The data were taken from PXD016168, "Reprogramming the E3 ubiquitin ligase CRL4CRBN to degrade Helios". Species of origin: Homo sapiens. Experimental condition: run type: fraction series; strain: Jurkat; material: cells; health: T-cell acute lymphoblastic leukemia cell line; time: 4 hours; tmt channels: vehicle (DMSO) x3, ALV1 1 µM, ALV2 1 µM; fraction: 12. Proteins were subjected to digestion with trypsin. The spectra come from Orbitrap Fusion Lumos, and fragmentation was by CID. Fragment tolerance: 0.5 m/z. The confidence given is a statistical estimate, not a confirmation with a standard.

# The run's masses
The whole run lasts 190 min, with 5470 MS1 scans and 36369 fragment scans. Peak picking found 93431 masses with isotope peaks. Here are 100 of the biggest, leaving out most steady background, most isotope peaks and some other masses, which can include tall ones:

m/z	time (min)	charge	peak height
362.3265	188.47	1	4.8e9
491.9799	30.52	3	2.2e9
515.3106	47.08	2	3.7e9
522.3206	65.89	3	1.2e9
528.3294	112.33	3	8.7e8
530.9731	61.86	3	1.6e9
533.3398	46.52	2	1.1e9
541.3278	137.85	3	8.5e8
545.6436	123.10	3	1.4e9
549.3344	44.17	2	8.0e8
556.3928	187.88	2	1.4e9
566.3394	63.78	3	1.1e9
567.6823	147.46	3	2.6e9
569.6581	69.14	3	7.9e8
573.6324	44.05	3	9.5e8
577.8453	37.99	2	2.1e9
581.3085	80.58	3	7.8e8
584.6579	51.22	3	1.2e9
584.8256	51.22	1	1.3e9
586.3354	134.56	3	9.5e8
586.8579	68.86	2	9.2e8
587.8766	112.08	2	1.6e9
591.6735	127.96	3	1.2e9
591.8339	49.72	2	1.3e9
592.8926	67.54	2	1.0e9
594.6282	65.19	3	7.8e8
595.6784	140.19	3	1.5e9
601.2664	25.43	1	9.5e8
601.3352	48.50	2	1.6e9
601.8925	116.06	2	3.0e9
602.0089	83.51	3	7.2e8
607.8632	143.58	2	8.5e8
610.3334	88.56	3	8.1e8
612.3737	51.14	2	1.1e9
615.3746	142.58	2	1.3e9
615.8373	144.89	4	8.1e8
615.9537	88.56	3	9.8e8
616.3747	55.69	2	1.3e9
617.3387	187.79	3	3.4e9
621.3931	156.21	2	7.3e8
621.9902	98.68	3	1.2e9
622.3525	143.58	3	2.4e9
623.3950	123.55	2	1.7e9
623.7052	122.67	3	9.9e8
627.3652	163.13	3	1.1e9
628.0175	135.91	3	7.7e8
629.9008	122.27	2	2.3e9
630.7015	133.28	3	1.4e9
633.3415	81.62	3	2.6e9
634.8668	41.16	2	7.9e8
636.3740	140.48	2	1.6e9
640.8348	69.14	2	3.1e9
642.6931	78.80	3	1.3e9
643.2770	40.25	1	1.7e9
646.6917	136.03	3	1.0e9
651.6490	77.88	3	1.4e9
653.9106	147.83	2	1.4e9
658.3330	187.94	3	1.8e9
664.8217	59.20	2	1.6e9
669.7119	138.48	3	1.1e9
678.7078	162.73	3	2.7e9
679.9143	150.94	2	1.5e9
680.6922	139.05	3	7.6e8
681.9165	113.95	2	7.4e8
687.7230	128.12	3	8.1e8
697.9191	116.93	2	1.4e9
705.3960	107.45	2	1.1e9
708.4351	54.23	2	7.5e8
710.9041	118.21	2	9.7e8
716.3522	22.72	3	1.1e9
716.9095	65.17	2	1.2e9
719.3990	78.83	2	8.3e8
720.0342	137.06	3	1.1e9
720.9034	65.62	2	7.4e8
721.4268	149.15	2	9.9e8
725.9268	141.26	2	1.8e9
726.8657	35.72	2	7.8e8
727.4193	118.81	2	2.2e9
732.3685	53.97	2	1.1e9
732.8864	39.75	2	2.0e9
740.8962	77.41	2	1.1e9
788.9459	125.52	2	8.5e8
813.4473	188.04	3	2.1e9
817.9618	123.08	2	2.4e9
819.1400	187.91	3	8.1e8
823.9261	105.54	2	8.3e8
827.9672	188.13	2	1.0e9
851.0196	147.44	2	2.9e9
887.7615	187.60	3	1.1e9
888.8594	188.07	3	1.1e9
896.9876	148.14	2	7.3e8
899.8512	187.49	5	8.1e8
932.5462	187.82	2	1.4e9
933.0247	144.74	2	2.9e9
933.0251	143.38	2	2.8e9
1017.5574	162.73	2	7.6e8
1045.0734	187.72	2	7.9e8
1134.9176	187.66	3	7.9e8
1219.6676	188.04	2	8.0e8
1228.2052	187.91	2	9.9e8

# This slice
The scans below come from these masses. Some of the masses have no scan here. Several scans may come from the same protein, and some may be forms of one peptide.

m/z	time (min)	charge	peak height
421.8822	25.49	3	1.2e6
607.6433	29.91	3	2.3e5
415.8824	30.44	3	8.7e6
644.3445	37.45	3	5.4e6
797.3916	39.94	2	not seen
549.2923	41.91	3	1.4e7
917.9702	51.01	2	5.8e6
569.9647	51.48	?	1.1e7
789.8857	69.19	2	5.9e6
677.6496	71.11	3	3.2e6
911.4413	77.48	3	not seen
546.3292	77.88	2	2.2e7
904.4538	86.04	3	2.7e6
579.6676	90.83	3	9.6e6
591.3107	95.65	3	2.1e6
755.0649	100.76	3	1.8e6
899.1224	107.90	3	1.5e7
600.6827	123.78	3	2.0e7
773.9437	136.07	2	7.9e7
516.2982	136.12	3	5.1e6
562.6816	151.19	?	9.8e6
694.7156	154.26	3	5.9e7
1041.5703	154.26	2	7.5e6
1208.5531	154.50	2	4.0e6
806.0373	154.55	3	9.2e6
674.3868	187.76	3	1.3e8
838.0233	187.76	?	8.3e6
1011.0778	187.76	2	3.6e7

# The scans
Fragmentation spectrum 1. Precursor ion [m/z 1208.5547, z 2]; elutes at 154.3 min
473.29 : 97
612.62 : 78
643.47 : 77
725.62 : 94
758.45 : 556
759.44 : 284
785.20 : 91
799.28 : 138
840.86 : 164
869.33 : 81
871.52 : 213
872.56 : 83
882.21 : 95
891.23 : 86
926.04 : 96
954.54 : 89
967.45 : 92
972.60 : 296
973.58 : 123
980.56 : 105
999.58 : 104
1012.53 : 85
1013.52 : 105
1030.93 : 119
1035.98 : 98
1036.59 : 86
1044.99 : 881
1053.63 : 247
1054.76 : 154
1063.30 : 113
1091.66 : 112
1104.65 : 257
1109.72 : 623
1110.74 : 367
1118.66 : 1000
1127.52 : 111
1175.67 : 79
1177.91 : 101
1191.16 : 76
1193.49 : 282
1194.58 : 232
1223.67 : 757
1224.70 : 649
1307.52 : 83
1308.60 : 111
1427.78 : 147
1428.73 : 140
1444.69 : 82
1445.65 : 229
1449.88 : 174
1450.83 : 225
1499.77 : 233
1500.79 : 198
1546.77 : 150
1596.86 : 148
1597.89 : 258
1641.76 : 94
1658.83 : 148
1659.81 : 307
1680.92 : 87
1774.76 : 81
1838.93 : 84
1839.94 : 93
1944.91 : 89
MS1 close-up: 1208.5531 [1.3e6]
Labelled peaks:
- y7, 967.45
- y9 +PE, 1193.49
- y10 +N, 1307.52
- y11 +H, 1444.69
- y13 +LT, 1658.83
- b2 +[TMT6plex]-NE, 473.29
- b4 +GI, 643.47
- b5 +D, 758.45
- b6 +L, 871.52
- b7 +T, 972.60
- b8 +H, 1109.72
- b9 +N, 1223.67
- b9^2+, 612.62
- b11 +PE, 1449.88
- b11^2+, 725.62
- b12 +F, 1596.86
- y9-18, 1175.67
- y13-17, 1641.76
- b7-18, 954.54
- b8-18, 1091.66
- b13-17, 1680.92
- b5 iso1, 759.44
- b6 iso1, 872.56
- b7 iso1, 973.58
- b8 iso1, 1110.74
- y9 iso1, 1194.58
- b9 iso1, 1224.70
ID: [TMT6plex]-NEGIDLTHNPEFTTC[Carbamidomethyl]EFY
ID confidence: secure, 99%

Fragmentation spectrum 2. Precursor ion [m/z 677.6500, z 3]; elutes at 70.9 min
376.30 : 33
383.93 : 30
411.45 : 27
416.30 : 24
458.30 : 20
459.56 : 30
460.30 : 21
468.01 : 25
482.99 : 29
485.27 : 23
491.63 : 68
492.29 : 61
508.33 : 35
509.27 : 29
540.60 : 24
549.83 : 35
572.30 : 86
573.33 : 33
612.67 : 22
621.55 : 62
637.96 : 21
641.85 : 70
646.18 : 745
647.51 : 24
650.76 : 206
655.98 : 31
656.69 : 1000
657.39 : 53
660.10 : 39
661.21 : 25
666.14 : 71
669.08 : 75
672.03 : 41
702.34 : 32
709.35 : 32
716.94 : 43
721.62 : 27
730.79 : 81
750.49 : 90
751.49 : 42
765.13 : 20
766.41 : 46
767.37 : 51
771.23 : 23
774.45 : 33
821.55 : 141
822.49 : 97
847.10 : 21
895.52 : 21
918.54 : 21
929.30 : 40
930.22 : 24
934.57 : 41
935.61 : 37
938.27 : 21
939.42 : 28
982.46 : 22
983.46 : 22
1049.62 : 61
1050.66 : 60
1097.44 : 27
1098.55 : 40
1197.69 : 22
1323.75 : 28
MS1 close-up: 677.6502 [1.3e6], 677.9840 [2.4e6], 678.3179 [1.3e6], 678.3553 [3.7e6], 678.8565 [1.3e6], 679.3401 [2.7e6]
Labelled peaks:
- y3 +YM[Oxidation]R, 485.27
- y4 +S, 572.30
- y5 +H, 709.35
- y6 +G, 766.41
- y7 +E, 895.52
- y8 +S, 982.46
- y9 +D, 1097.44
- b2 +[TMT6plex]-DL, 458.30
- b3 +Y, 621.55
- b4 +E, 750.49
- b5 +A, 821.55
- b6 +I, 934.57
- b7 +D, 1049.62
- b11^2+, 730.79
- y4 iso1, 573.33
- b4 iso1, 751.49
ID: [TMT6plex]-DLYEAIDSEGHSYM[Oxidation]R
ID confidence: secure, 99%

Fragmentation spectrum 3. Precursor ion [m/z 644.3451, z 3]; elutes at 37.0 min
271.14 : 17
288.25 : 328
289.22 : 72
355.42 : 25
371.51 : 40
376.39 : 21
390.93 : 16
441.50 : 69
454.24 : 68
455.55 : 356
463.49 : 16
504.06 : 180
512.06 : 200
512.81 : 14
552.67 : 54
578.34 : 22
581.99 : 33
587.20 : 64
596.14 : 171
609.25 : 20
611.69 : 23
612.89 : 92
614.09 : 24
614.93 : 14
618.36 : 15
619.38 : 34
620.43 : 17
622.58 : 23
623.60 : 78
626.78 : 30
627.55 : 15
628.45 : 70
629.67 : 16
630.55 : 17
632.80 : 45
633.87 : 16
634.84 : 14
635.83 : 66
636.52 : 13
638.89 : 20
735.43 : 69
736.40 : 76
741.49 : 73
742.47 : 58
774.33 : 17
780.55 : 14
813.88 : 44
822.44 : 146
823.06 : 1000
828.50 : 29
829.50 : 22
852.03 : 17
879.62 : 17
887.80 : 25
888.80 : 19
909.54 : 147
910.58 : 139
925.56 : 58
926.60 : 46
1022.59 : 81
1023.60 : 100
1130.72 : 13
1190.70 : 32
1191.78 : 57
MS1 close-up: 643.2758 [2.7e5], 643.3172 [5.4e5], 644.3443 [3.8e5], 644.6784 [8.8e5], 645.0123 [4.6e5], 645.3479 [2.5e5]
Labelled peaks:
- y2 +LR, 288.25
- y7, 741.49
- y8 +S, 828.50
- y9 +P, 925.56
- y10 +P, 1022.59
- y10^2+, 512.06
- b4^2+, 355.42
- b5 +A, 780.55
- b6 +E, 909.54
- b6^2+, 455.55
- b7^2+ +P, 504.06
- b9 +PS, 1190.70
- b9^2+, 596.14
- b12^2+ +PPS, 736.40
- b14^2+ +GD, 822.44
- y9-18^2+, 454.24
ID: [TMT6plex]-PRPEAEPPSPPSGDLR
ID confidence: secure, 99%

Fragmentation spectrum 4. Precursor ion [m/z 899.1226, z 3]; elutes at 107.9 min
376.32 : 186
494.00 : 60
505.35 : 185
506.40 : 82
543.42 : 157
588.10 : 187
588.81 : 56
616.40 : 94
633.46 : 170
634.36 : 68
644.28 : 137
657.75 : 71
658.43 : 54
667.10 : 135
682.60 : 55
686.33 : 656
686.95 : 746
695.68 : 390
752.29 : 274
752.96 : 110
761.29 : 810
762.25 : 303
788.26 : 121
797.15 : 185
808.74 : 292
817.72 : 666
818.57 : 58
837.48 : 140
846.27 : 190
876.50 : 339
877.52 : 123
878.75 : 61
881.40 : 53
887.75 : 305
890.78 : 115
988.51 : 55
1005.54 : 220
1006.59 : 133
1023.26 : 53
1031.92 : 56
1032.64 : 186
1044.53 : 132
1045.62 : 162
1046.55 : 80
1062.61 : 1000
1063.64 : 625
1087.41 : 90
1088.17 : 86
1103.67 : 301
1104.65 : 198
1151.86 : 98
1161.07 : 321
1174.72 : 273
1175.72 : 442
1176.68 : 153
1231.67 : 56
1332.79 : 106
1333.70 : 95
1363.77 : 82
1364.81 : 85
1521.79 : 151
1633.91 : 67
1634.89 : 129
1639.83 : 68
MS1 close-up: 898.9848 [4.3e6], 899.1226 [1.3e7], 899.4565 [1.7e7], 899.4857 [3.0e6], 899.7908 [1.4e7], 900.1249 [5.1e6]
Labelled peaks:
- y1 +K[TMT6plex], 376.32
- y2 +E, 505.35
- y3 +Q, 633.46
- y5 +NE, 876.50
- y6 +E, 1005.54
- y7 +G, 1062.61
- y8 +I, 1175.72
- y10 +GM, 1363.77
- y10^2+, 682.60
- y12 +GT, 1521.79
- y13^2+ +A, 797.15
- b9, 1103.67
- b10 +A, 1174.72
- b11 +G, 1231.67
- b12 +T, 1332.79
- b12^2+, 667.10
- b13^2+ +G, 695.68
- b15 +MI, 1633.91
- b15^2+, 817.72
- b19^2+, 1031.92
- y6-17, 988.51
- y7-18, 1044.53
- y7-17, 1045.62
- b12-18^2+, 657.75
- b13-18^2+, 686.33
- b15-18^2+, 808.74
- b19-18^2+, 1023.26
- b21-18^2+, 1151.86
- y12^2+ or b14^2+, 761.29
- b16^2+ or y14^2+, 846.27
- y2 iso1, 506.40
- y3 iso1, 634.36
- y5 iso1, 877.52
- y6 iso1, 1006.59
- y7-17 iso1, 1046.55
- y7 iso1, 1063.64
- b9 iso1, 1104.65
- y8 iso1, 1176.68
- b12 iso1, 1333.70
- y10 iso1, 1364.81
ID: [TMT6plex]-VSIDGSESVAGTGMIGENEQEK[TMT6plex]
ID confidence: secure, 99%

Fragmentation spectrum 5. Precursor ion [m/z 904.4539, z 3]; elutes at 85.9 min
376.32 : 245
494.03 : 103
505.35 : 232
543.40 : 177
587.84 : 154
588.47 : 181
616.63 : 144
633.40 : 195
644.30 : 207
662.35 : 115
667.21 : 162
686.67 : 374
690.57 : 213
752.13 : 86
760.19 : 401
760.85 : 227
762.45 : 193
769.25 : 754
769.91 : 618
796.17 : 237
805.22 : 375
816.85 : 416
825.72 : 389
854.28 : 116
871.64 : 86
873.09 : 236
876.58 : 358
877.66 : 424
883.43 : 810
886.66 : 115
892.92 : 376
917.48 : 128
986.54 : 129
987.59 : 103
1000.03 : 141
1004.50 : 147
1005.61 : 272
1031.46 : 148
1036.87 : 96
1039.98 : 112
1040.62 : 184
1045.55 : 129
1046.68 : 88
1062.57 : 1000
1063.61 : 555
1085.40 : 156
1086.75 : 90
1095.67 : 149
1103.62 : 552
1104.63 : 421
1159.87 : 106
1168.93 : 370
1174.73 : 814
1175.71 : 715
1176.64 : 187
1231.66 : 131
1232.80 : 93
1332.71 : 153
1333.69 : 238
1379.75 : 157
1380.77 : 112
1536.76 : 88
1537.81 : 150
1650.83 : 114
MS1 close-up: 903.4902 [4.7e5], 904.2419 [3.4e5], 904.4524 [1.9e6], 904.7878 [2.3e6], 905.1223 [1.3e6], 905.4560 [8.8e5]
Against scan 4, the neutral mass is about 15.99 Da heavier. Shared peaks include that scan's b12^2+, y1, y2, y3, y5, y6, y7 and y8. Moved by the same mass, divided by the ion's charge: that scan's b15^2+ to 825.72, b19^2+ to 1039.98, y10 to 1379.75, y10^2+ to 690.57, y12 to 1537.81.
Labelled peaks:
- y1 +K[TMT6plex], 376.32
- y2 +E, 505.35
- y3 +Q, 633.40
- y4 +E, 762.45
- y5 +N, 876.58
- y6 +E, 1005.61
- y7 +G, 1062.57
- y8 +I, 1175.71
- y10 +GM[Oxidation], 1379.75
- y10^2+, 690.57
- y12 +GT, 1537.81
- y13^2+ +A, 805.22
- b4, 644.30
- b7 +GSE, 917.48
- b8 +S, 1004.50
- b9 +V, 1103.62
- b10 +A, 1174.73
- b11 +G, 1231.66
- b11^2+, 616.63
- b12 +T, 1332.71
- b12^2+, 667.21
- b14 +GM[Oxidation], 1536.76
- b15^2+ +I, 825.72
- b19^2+, 1039.98
- b21^2+ +QE, 1168.93
- y7-17, 1045.55
- y13-18^2+, 796.17
- b8-18, 986.54
- b13-18^2+, 686.67
- b14-18^2+, 760.19
- b14^2+ or y12^2+, 769.25
- b16^2+ or y14^2+, 854.28
- y7-17 iso1, 1046.68
- y7 iso1, 1063.61
- b9 iso1, 1104.63
- y8 iso1, 1176.64
- b11 iso1, 1232.80
- y10 iso1, 1380.77
ID: [TMT6plex]-VSIDGSESVAGTGM[Oxidation]IGENEQEK[TMT6plex]
ID confidence: secure, 99%

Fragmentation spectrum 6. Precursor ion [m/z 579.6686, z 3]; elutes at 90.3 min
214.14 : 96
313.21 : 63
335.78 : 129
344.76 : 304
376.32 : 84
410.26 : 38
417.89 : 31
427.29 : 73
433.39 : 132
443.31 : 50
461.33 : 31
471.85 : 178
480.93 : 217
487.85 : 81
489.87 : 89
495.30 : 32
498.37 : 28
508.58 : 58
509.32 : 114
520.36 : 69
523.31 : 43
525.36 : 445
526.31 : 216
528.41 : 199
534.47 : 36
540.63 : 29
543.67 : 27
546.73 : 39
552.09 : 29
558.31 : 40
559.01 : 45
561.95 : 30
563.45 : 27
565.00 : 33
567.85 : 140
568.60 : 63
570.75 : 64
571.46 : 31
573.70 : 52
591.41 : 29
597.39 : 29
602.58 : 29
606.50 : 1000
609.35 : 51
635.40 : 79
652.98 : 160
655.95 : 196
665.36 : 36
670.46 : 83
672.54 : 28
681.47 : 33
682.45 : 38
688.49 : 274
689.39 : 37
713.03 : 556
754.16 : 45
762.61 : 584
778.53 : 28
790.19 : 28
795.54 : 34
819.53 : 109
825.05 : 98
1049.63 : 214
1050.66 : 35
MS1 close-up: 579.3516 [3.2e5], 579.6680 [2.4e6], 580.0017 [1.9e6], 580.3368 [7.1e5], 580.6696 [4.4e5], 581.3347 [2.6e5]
Labelled peaks:
- y1 +K[TMT6plex], 376.32
- y2 +G, 433.39
- y3 +S, 520.36
- y4 +D, 635.40
- y6^2+ +HI, 443.31
- y7^2+ +G, 471.85
- y8^2+ +L, 528.41
- y10^2+ +GV, 606.50
- y11^2+ +V, 655.95
- y12^2+ +N, 713.03
- y13^2+ +V, 762.61
- y14^2+ +N, 819.53
- b2 +VN, 214.14
- b3 +V, 313.21
- b4 +N, 427.29
- b7 +VGV, 682.45
- b8 +L, 795.54
- b10^2+ +GH, 495.30
- b11^2+ +I, 552.09
- b12^2+ +D, 609.35
- b13^2+ +S, 652.98
- b14^2+ +G, 681.47
- b4-17, 410.26
- b5-17, 509.32
- b7-17, 665.36
- b8-17, 778.53
- a5, 498.37
ID: VNVNVGVLGHIDSGK[TMT6plex]
ID confidence: secure, 99%

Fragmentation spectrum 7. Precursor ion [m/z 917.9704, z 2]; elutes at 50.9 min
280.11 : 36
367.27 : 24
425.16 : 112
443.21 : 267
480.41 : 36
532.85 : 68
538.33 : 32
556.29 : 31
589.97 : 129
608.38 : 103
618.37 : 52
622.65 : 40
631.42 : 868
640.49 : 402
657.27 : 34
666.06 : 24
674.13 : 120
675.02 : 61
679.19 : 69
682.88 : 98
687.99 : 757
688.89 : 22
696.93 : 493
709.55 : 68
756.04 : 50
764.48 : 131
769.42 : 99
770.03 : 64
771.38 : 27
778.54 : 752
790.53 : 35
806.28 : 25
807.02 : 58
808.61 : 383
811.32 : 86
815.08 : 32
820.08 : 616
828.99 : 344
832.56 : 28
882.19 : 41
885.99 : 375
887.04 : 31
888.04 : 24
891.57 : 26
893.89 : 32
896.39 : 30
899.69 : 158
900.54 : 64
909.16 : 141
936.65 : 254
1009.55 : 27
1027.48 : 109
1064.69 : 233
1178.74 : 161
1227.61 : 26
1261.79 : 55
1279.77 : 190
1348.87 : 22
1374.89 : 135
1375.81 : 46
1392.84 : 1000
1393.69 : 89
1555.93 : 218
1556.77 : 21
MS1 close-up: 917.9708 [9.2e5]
Labelled peaks:
- y2 +TC[Carbamidomethyl], 280.11
- y3 +Y, 443.21
- y4 +I, 556.29
- y5 +T, 657.27
- y6 +N, 771.38
- y8 +QQ, 1027.48
- y10 +TV, 1227.61
- b1 +[TMT6plex]-H, 367.27
- b2 +L, 480.41
- b3 +Q, 608.38
- b4 +T, 709.55
- b5 +V, 808.61
- b6 +Q, 936.65
- b7 +Q, 1064.69
- b7^2+, 532.85
- b8 +N, 1178.74
- b8^2+, 589.97
- b9 +T, 1279.77
- b9^2+, 640.49
- b10 +I, 1392.84
- b10^2+, 696.93
- b11 +Y, 1555.93
- b11^2+, 778.54
- b12^2+ +T, 828.99
- y3-18, 425.16
- y4-18, 538.33
- y8-18, 1009.55
- b5-18, 790.53
- b9-18, 1261.79
- b10-18, 1374.89
- parent-18^2+, 909.16
- b10 iso1, 1393.69
- b11 iso1, 1556.77
ID: [TMT6plex]-HLQTVQQNTIYTC[Carbamidomethyl]
ID confidence: secure, 99%

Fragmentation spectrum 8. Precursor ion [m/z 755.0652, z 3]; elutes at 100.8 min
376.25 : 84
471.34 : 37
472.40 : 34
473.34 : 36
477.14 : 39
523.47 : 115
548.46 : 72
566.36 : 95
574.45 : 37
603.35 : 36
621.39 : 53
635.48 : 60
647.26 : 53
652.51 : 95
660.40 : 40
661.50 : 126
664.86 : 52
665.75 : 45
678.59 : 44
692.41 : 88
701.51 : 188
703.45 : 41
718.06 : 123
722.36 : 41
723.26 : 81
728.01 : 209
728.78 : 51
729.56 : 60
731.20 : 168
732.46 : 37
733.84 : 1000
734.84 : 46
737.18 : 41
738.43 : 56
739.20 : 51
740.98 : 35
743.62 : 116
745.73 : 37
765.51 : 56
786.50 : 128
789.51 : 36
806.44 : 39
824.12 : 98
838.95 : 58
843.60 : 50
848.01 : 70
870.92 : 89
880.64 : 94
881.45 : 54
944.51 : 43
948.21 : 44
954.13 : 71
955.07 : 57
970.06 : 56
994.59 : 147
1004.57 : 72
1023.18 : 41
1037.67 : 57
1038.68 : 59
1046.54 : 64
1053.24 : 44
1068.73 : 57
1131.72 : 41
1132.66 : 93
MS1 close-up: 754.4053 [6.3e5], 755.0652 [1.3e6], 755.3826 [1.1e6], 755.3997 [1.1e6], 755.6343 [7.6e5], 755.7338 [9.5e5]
Labelled peaks:
- y1 +K[TMT6plex], 376.25
- y2 +F, 523.47
- y3 +E, 652.51
- y4 +L, 765.51
- y5 +D, 880.64
- y6 +N, 994.59
- y7 +H, 1131.72
- y7^2+, 566.36
- b7, 1004.57
- b8 +Q, 1132.66
- b10^2+ +HN, 692.41
- b12^2+ +DL, 806.44
- b13^2+ +E, 870.92
- b14^2+ +F, 944.51
- b5-18, 786.50
- y5 iso1, 881.45
ID: [TMT6plex]-LLSNM[Oxidation]EAQHNDLEFK[TMT6plex]
ID confidence: secure, 99%

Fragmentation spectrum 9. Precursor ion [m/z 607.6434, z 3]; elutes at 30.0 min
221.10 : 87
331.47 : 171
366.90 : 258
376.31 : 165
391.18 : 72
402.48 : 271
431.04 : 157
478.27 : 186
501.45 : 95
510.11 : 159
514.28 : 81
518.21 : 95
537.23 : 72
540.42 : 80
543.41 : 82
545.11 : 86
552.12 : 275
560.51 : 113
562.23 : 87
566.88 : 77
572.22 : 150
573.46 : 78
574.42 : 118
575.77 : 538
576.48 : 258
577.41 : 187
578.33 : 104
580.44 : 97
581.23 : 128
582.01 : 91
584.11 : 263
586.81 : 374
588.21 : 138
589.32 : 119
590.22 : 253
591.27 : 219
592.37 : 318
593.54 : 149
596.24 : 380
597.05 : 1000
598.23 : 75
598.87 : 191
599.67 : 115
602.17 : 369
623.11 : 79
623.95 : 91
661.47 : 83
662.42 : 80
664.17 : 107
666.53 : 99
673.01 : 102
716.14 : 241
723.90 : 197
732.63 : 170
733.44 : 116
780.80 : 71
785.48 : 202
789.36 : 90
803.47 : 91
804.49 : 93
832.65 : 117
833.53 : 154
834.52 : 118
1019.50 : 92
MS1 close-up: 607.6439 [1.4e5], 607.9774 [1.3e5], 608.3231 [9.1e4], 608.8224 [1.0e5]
Labelled peaks:
- y3 +SER, 391.18
- y4 +S, 478.27
- y7 +NLQ, 833.53
- y9^2+ +GQ, 510.11
- y11^2+ +AA, 581.23
- b3 +[TMT6plex]-GNL, 514.28
- b4 +M[Oxidation], 661.47
- b5 +A, 732.63
- b6 +A, 803.47
- b7^2+ +G, 431.04
- b9^2+ +QN, 552.12
- b12^2+ +LQS, 716.14
- b6-18, 785.48
ID: [TMT6plex]-GNLM[Oxidation]AAGQNLQSSER
ID confidence: secure, 99%

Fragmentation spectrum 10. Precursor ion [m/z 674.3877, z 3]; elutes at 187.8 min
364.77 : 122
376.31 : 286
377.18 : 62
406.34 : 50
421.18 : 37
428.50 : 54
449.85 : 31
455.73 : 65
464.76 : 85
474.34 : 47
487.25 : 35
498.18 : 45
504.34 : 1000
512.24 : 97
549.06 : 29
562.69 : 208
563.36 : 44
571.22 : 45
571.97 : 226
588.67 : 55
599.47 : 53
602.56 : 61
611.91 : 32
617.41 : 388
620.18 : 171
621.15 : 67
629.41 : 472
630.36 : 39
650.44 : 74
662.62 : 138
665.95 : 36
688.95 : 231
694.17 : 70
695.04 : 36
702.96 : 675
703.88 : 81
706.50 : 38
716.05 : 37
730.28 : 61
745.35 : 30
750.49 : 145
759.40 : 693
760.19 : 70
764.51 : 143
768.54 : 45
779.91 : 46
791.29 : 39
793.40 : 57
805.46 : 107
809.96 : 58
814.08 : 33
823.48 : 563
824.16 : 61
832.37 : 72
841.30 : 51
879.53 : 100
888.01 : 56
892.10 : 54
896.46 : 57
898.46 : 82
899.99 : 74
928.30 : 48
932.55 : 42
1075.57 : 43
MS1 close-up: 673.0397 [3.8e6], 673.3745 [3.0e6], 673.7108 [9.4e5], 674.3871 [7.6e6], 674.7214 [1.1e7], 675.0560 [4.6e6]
Labelled peaks:
- y1 +K[TMT6plex], 376.31
- y2 +Q, 504.34
- y3 +I, 617.41
- y4 +F, 764.51
- y5 +D, 879.53
- b4^2+, 364.77
- b6^2+ +IS, 464.76
- b8^2+ +LT, 571.97
- b9^2+ +D, 629.41
- b10^2+ +F, 702.96
- b11^2+ +I, 759.40
- b7-18^2+, 512.24
- b11-18^2+, 750.49
ID: [TMT6plex]-FHVDISLTDFIQK[TMT6plex]
ID confidence: secure, 99%

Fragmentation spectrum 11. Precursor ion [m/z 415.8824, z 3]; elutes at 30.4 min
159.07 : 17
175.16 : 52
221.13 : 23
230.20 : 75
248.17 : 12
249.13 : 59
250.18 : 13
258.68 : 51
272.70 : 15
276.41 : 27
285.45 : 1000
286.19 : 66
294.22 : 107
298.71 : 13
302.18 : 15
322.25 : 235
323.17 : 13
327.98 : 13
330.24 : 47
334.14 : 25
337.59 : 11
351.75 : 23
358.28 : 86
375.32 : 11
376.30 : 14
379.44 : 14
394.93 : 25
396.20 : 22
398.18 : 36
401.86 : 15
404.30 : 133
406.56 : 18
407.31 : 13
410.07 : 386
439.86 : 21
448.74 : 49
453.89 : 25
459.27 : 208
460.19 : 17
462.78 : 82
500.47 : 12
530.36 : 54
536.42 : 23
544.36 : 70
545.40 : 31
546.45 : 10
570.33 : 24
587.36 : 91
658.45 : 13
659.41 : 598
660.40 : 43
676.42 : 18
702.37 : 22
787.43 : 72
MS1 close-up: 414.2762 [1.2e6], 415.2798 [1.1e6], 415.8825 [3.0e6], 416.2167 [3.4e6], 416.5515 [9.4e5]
Labelled peaks:
- y1 +R, 175.16
- y2 +F, 322.25
- y3 +H, 459.27
- y3^2+, 230.20
- y4 +Q, 587.36
- y4^2+, 294.22
- y5 +D, 702.37
- y5^2+, 351.75
- b1 +[TMT6plex]-Q, 358.28
- b2 +W, 544.36
- b3 +D, 659.41
- b4 +Q, 787.43
- b5^2+ +H, 462.78
- b6^2+ +F, 536.42
- y4-17, 570.33
- parent-18^3+, 410.07
- y3 iso1, 460.19
- b2 iso1, 545.40
- b3 iso1, 660.40
ID: [TMT6plex]-QWDQHFR
ID confidence: secure, 99%

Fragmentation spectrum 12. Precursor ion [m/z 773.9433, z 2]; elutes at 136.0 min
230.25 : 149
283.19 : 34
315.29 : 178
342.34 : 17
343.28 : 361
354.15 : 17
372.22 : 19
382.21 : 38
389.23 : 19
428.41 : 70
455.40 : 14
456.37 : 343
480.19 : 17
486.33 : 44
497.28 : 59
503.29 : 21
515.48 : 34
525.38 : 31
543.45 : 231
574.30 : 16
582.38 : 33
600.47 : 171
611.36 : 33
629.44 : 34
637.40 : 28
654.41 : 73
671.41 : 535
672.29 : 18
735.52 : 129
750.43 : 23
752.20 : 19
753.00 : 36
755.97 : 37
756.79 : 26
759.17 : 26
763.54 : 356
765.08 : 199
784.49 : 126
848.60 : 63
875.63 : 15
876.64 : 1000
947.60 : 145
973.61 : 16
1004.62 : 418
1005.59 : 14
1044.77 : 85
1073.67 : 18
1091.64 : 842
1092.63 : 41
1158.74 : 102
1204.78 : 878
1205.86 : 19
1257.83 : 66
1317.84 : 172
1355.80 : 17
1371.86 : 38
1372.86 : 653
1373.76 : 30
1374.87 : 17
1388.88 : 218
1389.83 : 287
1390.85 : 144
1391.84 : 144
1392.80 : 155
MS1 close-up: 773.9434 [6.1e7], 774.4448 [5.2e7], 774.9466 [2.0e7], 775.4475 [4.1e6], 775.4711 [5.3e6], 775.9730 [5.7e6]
Labelled peaks:
- y4, 503.29
- y6 +PA, 671.41
- y7 +L, 784.49
- y8 +Y, 947.60
- y9 +G, 1004.62
- y10 +S, 1091.64
- y11 +L, 1204.78
- b1 +[TMT6plex]-L, 343.28
- b2 +L, 456.37
- b3 +S, 543.45
- b4 +G, 600.47
- b5 +Y, 763.54
- b6 +L, 876.64
- b8 +PA, 1044.77
- b9 +N, 1158.74
- b10 +V, 1257.83
- b11 +D, 1372.86
- y4-17, 486.33
- y6-17, 654.41
- b3-18, 525.38
- b4-18, 582.38
- b11-17, 1355.80
- a1, 315.29
- a2, 428.41
- a3, 515.48
- a5, 735.52
- a6, 848.60
- parent-18^2+, 765.08
- y6 iso1, 672.29
- y9 iso1, 1005.59
- y10 iso1, 1092.63
- y11 iso1, 1205.86
- b11 iso1, 1373.76
ID: [TMT6plex]-LLSGYLPANVDR
ID confidence: secure, 99%

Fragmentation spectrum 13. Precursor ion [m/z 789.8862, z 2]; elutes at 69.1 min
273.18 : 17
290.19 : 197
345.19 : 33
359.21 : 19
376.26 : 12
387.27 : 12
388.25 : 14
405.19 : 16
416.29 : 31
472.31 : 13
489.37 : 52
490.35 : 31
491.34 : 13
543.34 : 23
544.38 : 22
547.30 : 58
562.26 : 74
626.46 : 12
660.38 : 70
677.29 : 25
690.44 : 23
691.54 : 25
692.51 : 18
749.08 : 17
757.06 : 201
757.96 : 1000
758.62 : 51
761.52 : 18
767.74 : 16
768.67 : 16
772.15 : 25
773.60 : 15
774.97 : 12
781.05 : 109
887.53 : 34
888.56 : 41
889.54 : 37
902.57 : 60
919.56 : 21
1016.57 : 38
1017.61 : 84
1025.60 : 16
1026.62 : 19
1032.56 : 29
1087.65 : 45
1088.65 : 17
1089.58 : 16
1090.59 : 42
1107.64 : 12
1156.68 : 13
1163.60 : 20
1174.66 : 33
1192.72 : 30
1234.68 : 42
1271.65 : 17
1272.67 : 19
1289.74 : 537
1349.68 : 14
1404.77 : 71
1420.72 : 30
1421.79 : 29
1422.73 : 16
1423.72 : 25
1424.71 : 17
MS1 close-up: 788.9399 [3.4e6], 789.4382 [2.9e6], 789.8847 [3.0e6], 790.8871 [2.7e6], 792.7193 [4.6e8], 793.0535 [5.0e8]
Labelled peaks:
- y2 +DR, 290.19
- y3 +N[Deamidated], 405.19
- y6 +NAS, 677.29
- y8 +EL, 919.56
- y9 +L, 1032.56
- y11 +AM, 1234.68
- b1 +[TMT6plex]-D, 345.19
- b2 +A, 416.29
- b3 +M, 547.30
- b4 +L, 660.38
- b6 +EL, 902.57
- b7 +N, 1016.57
- b8 +A, 1087.65
- b9 +S, 1174.66
- b10 +N[Deamidated], 1289.74
- b11 +D, 1404.77
- parent-18^2+, 781.05
- b8 iso1, 1088.65
ID: [TMT6plex]-DAMLELNASN[Deamidated]DR
ID confidence: secure, 99%

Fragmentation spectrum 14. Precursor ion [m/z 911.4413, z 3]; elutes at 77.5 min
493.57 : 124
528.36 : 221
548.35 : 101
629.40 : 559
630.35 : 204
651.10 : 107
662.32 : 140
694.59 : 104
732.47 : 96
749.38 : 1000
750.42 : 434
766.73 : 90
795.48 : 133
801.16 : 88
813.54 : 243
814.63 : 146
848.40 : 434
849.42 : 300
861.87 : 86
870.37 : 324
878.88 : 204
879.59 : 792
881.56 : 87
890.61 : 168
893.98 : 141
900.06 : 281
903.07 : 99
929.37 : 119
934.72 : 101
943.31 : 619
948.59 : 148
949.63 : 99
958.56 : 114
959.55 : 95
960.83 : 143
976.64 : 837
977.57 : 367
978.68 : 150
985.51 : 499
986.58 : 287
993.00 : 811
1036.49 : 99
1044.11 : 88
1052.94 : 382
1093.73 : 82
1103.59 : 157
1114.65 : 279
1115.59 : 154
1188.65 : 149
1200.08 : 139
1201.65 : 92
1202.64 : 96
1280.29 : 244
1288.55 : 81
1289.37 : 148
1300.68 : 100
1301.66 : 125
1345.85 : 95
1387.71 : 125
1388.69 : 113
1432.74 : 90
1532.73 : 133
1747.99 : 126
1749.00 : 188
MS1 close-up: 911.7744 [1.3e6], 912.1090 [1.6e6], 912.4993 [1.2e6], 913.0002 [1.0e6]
Labelled peaks:
- y4, 548.35
- y5 +N, 662.32
- y6 +S, 749.38
- y7 +V, 848.40
- y8 +H, 985.51
- y8^2+, 493.57
- y9 +E, 1114.65
- y10 +W, 1300.68
- y10^2+, 651.10
- y11 +S, 1387.71
- y11^2+, 694.59
- y15^2+, 878.88
- y16^2+ +Y, 960.83
- y18^2+ +PS, 1052.94
- b3 +[TMT6plex]-QGI, 528.36
- b4 +T, 629.40
- b6 +PS, 813.54
- b7 +Y, 976.64
- b9 +PQ, 1201.65
- b11 +GS, 1345.85
- b12 +S, 1432.74
- b14 +WE, 1747.99
- b15^2+ +H, 943.31
- b17^2+ +VS, 1036.49
- b20^2+ +NNV, 1200.08
- b6-18, 795.48
- b7-18, 958.56
- b13-18^2+, 801.16
- a7, 948.59
- b4 iso1, 630.35
- y6 iso1, 750.42
- b6 iso1, 814.63
- y7 iso1, 849.42
- b7 iso1, 977.57
- y8 iso1, 986.58
- y9 iso1, 1115.59
- y11 iso1, 1388.69
ID: [TMT6plex]-QGITPSYPQGSSWEHVSNNVC[Carbamidomethyl]R
ID confidence: secure, 99%

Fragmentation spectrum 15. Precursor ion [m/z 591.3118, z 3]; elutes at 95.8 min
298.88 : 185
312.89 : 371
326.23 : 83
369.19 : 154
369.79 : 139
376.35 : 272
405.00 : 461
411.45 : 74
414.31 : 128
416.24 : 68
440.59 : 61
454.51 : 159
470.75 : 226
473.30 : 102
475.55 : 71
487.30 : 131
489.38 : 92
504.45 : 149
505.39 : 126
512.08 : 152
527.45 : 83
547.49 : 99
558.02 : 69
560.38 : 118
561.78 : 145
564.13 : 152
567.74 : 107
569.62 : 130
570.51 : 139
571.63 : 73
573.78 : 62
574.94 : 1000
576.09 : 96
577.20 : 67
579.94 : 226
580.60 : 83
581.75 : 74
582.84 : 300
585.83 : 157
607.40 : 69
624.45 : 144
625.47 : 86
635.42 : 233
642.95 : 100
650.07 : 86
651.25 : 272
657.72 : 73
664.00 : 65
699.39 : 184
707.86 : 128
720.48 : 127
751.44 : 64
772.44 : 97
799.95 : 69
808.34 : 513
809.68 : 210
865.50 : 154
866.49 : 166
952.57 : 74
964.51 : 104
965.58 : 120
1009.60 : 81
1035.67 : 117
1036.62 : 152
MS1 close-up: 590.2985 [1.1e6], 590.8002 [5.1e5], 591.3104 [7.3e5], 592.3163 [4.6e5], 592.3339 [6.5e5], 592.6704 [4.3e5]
Labelled peaks:
- y5, 635.42
- y7 +N[Deamidated]D, 865.50
- y8 +V, 964.51
- y9 +A, 1035.67
- y10^2+ +L, 574.94
- b2 +[TMT6plex]-GE, 416.24
- b3 +A, 487.30
- b4 +H, 624.45
- b4^2+, 312.89
- b6 +LA, 808.34
- b6^2+, 405.00
- b7^2+ +V, 454.51
- b8^2+ +N[Deamidated], 512.08
- b9^2+ +D, 569.62
- b10^2+ +F, 642.95
ID: [TMT6plex]-GEAHLAVN[Deamidated]DFELAR
ID confidence: favoured, 80%

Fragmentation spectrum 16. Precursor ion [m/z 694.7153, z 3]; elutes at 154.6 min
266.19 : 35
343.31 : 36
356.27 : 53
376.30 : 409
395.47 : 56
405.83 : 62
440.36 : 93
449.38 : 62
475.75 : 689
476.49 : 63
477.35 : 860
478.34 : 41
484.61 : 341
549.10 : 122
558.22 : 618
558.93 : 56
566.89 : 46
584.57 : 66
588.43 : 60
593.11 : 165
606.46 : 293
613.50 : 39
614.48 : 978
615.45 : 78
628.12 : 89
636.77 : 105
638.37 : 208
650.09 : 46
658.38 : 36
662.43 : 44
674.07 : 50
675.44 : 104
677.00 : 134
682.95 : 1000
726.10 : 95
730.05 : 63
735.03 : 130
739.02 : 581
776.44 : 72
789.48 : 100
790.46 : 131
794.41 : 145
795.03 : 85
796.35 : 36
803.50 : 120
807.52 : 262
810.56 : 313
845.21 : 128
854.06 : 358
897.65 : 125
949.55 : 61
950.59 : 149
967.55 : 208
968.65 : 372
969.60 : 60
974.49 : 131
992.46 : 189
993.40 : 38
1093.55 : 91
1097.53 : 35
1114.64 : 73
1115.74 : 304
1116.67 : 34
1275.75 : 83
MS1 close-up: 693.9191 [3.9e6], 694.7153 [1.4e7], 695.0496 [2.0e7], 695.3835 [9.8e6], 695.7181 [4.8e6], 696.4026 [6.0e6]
Labelled peaks:
- y1 +K[TMT6plex], 376.30
- y2 +T, 477.35
- y3 +E, 606.46
- y5 +NS, 807.52
- y6 +C[Carbamidomethyl], 967.55
- y7 +F, 1114.64
- y9^2+ +SA, 636.77
- y11^2+ +PV, 735.03
- b1 +[TMT6plex]-L, 343.31
- b4 +SAI, 614.48
- b6 +PV, 810.56
- b7 +S, 897.65
- b7^2+, 449.38
- b8 +A, 968.65
- b9 +F, 1115.74
- b10 +C[Carbamidomethyl], 1275.75
- b10^2+, 638.37
- b12^2+ +NS, 739.02
- b13^2+ +E, 803.50
- b14^2+ +T, 854.06
- y3-18, 588.43
- y4-18, 675.44
- y5-18, 789.48
- y5-17, 790.46
- y6-18, 949.55
- y9-18^2+, 628.12
- y11-18^2+, 726.10
- b7-18^2+, 440.36
- b12-18^2+, 730.05
- b13-18^2+, 794.41
- b14-18^2+, 845.21
- b8^2+ or y6^2+, 484.61
- y7^2+ or b9^2+, 558.22
- y6-17 or b8-18, 950.59
- y2 iso1, 478.34
- b4 iso1, 615.45
- b8 iso1, 969.60
- b9 iso1, 1116.67
ID: [TMT6plex]-LSAIPVSAFC[Carbamidomethyl]NSETK[TMT6plex]
ID confidence: secure, 99%

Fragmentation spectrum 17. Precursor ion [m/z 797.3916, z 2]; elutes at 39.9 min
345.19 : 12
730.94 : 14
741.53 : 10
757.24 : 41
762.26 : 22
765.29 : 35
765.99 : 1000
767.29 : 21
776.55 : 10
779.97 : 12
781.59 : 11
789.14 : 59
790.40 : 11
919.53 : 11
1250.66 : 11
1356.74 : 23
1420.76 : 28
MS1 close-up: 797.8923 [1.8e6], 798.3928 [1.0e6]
Labelled peaks:
- b1 +[TMT6plex]-D, 345.19
ID: [TMT6plex]-DAM[Oxidation]LELNASNDR
ID confidence: uncertain, 60%

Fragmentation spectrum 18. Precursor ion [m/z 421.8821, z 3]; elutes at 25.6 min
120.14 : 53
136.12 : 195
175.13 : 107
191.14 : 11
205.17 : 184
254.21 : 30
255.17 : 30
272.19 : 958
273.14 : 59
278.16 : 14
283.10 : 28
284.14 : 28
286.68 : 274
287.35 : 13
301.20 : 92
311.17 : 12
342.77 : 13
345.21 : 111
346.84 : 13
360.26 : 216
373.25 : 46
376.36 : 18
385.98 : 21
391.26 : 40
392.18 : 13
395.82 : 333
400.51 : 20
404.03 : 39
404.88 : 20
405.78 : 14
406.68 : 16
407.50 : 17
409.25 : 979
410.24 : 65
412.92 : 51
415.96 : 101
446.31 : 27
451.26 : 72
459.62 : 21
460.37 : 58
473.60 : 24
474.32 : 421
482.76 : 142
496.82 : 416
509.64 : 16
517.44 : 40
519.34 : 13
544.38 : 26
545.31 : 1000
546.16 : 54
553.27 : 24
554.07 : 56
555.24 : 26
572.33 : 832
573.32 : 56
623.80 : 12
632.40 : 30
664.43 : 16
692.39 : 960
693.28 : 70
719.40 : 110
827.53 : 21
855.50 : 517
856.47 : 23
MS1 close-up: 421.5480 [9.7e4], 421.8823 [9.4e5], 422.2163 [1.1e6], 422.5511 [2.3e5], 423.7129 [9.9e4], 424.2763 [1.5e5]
Labelled peaks:
- y1 +R, 175.13
- y2 +P, 272.19
- y3 +H, 409.25
- y3^2+, 205.17
- y4 +Y, 572.33
- y4^2+, 286.68
- y5 +F, 719.40
- y5^2+, 360.26
- y6^2+ +A, 395.82
- y7^2+ +E, 460.37
- b1 +[TMT6plex]-D, 345.21
- b2 +E, 474.32
- b4 +AF, 692.39
- b5 +Y, 855.50
- b6^2+ +H, 496.82
- y2-18, 254.21
- y2-17, 255.17
- y3-18, 391.26
- y7-18^2+, 451.26
- y7-18^3+, 301.20
- a2, 446.31
- b3 or b7^2+, 545.31
- parent-18^3+, 415.96
- imm. F, 120.14
- imm. Y, 136.12
- y3-18 iso1, 392.18
- y3 iso1, 410.24
- y4 iso1, 573.32
- b4 iso1, 693.28
- b5 iso1, 856.47
ID: [TMT6plex]-DEAFYHPR
ID confidence: secure, 99%

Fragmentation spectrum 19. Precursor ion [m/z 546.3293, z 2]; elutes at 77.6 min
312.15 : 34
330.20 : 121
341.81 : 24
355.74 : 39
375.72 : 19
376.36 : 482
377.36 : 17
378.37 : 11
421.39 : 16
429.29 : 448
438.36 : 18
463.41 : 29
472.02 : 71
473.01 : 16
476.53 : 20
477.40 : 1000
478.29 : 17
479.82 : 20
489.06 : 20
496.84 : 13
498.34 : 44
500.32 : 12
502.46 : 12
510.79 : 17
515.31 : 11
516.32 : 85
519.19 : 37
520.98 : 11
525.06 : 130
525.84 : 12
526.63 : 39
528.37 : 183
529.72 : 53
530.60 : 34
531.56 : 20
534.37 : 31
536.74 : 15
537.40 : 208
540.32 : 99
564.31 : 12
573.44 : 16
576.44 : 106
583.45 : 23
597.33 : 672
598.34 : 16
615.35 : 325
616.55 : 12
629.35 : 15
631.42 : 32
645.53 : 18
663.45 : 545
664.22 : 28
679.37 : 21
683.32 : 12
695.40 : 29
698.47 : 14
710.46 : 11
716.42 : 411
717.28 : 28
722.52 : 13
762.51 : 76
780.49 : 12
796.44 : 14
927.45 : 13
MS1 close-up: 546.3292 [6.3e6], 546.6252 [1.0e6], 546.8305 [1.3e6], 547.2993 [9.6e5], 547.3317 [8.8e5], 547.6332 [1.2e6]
Labelled peaks:
- y1 +K[TMT6plex], 376.36
- y2 +S, 463.41
- y3 +L, 576.44
- y4 +S, 663.45
- b4, 429.29
- b5 +S, 516.32
- b7 +LS, 716.42
- b5-18, 498.34
- parent-18^2+, 537.40
- y1 iso1, 377.36
- b7 iso1, 717.28
ID: VEISSLSK[TMT6plex]
ID confidence: probable, 95%

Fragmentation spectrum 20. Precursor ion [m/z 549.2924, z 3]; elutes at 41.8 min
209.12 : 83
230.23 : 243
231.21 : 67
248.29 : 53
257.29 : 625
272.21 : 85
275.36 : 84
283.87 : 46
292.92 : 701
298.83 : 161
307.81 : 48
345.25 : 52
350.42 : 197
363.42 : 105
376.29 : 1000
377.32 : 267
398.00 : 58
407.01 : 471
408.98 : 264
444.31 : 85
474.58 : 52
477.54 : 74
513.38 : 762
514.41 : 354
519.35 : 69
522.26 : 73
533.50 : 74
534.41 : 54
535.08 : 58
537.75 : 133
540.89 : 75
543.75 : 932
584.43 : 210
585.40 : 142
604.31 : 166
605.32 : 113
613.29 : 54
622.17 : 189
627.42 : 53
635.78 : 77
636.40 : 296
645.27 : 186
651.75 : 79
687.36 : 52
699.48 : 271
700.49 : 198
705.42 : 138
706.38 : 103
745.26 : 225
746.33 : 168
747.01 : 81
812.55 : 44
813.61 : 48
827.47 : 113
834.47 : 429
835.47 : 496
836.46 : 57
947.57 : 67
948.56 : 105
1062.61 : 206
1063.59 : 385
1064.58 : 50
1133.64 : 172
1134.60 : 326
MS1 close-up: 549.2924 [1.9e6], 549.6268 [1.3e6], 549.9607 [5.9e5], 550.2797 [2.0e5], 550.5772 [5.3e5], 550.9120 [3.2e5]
Labelled peaks:
- y1 +K[TMT6plex], 376.29
- y2 +H, 513.38
- y2^2+, 257.29
- y3 +A, 584.43
- y3^2+, 292.92
- y4 +D, 699.48
- y4^2+, 350.42
- y5 +L, 812.55
- y5^2+, 407.01
- b1 +[TMT6plex]-D, 345.25
- b2 +V, 444.31
- b3 +C[Carbamidomethyl], 604.31
- b4 +T, 705.42
- b5 +E, 834.47
- b6 +L, 947.57
- b7 +D, 1062.61
- b8 +A, 1133.64
- b9^2+ +H, 635.78
- y5-18^2+, 398.00
- b4-18, 687.36
- b5-18^2+, 408.98
- parent-18^3+, 543.75
- y1 iso1, 377.32
- y2 iso1, 514.41
ID: [TMT6plex]-DVC[Carbamidomethyl]TELDAHK[TMT6plex]
ID confidence: secure, 99%

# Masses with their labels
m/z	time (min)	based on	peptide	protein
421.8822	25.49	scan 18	[TMT6plex]-DEAFYHPR	PAXIP1
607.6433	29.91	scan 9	[TMT6plex]-GNLM[Oxidation]AAGQNLQSSER	PAXIP1
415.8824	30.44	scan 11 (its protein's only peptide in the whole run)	[TMT6plex]-QWDQHFR	TNIP1 (rests on one peptide)
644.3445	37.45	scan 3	[TMT6plex]-PRPEAEPPSPPSGDLR	TBC1D22A
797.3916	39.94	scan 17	[TMT6plex]-DAM[Oxidation]LELNASNDR (uncertain)	RFC2, if the peptide is right
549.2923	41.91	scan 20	[TMT6plex]-DVC[Carbamidomethyl]TELDAHK[TMT6plex]	GOLGA4
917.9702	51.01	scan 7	[TMT6plex]-HLQTVQQNTIYTC[Carbamidomethyl]	KYAT3
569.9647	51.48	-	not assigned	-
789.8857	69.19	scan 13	[TMT6plex]-DAMLELNASN[Deamidated]DR	RFC2
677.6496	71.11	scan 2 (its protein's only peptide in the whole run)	[TMT6plex]-DLYEAIDSEGHSYM[Oxidation]R	SMIM8 (rests on one peptide)
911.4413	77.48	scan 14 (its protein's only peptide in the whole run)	[TMT6plex]-QGITPSYPQGSSWEHVSNNVC[Carbamidomethyl]R	TECPR1 (rests on one peptide)
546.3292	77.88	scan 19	VEISSLSK[TMT6plex]	GOLGA4
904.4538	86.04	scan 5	[TMT6plex]-VSIDGSESVAGTGM[Oxidation]IGENEQEK[TMT6plex]	ZNF143
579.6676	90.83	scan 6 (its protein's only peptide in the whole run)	VNVNVGVLGHIDSGK[TMT6plex]	EEFSEC (rests on one peptide)
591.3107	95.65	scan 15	[TMT6plex]-GEAHLAVN[Deamidated]DFELAR (uncertain)	FKBP4, if the peptide is right
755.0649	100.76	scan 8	[TMT6plex]-LLSNM[Oxidation]EAQHNDLEFK[TMT6plex]	GOLGA4
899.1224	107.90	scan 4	[TMT6plex]-VSIDGSESVAGTGMIGENEQEK[TMT6plex]	ZNF143
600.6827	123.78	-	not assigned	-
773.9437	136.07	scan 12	[TMT6plex]-LLSGYLPANVDR	TBC1D22A
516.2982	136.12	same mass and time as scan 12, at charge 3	[TMT6plex]-LLSGYLPANVDR	TBC1D22A
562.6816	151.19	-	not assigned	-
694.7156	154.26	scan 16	[TMT6plex]-LSAIPVSAFC[Carbamidomethyl]NSETK[TMT6plex]	KYAT3
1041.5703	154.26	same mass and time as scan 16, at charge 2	[TMT6plex]-LSAIPVSAFC[Carbamidomethyl]NSETK[TMT6plex]	KYAT3
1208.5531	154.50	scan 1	[TMT6plex]-NEGIDLTHNPEFTTC[Carbamidomethyl]EFY	KARS1
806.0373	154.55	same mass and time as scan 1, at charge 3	[TMT6plex]-NEGIDLTHNPEFTTC[Carbamidomethyl]EFY	KARS1
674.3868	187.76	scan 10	[TMT6plex]-FHVDISLTDFIQK[TMT6plex]	KARS1
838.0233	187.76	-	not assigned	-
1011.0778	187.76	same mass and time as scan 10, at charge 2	[TMT6plex]-FHVDISLTDFIQK[TMT6plex]	KARS1

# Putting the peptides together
- Scans 1 and 10: 2 peptides of Lysine--tRNA ligase (KARS1, Q15046). These scans cover residues 99-111 and 324-341 of its 597 residues.
- Scans 3 and 12: 2 peptides of TBC1 domain family member 22A (TBC1D22A, Q8WUA7). These scans cover residues 124-139 and 234-245 of its 517 residues.
- Scans 7 and 16: 2 peptides of Kynurenine--oxoglutarate transaminase 3 (KYAT3, Q6YP21). These scans cover residues 301-313 and 407-421 of its 454 residues.
- Scans 8, 19 and 20: 3 peptides of Golgin subfamily A member 4 (GOLGA4, Q13439). These scans cover residues 851-860, 1367-1374 and 1917-1931 of its 2230 residues.
- Scans 9 and 18: 2 peptides of PAX-interacting protein 1 (PAXIP1, Q6ZW49). These scans cover residues 177-184 and 310-324 of its 1069 residues.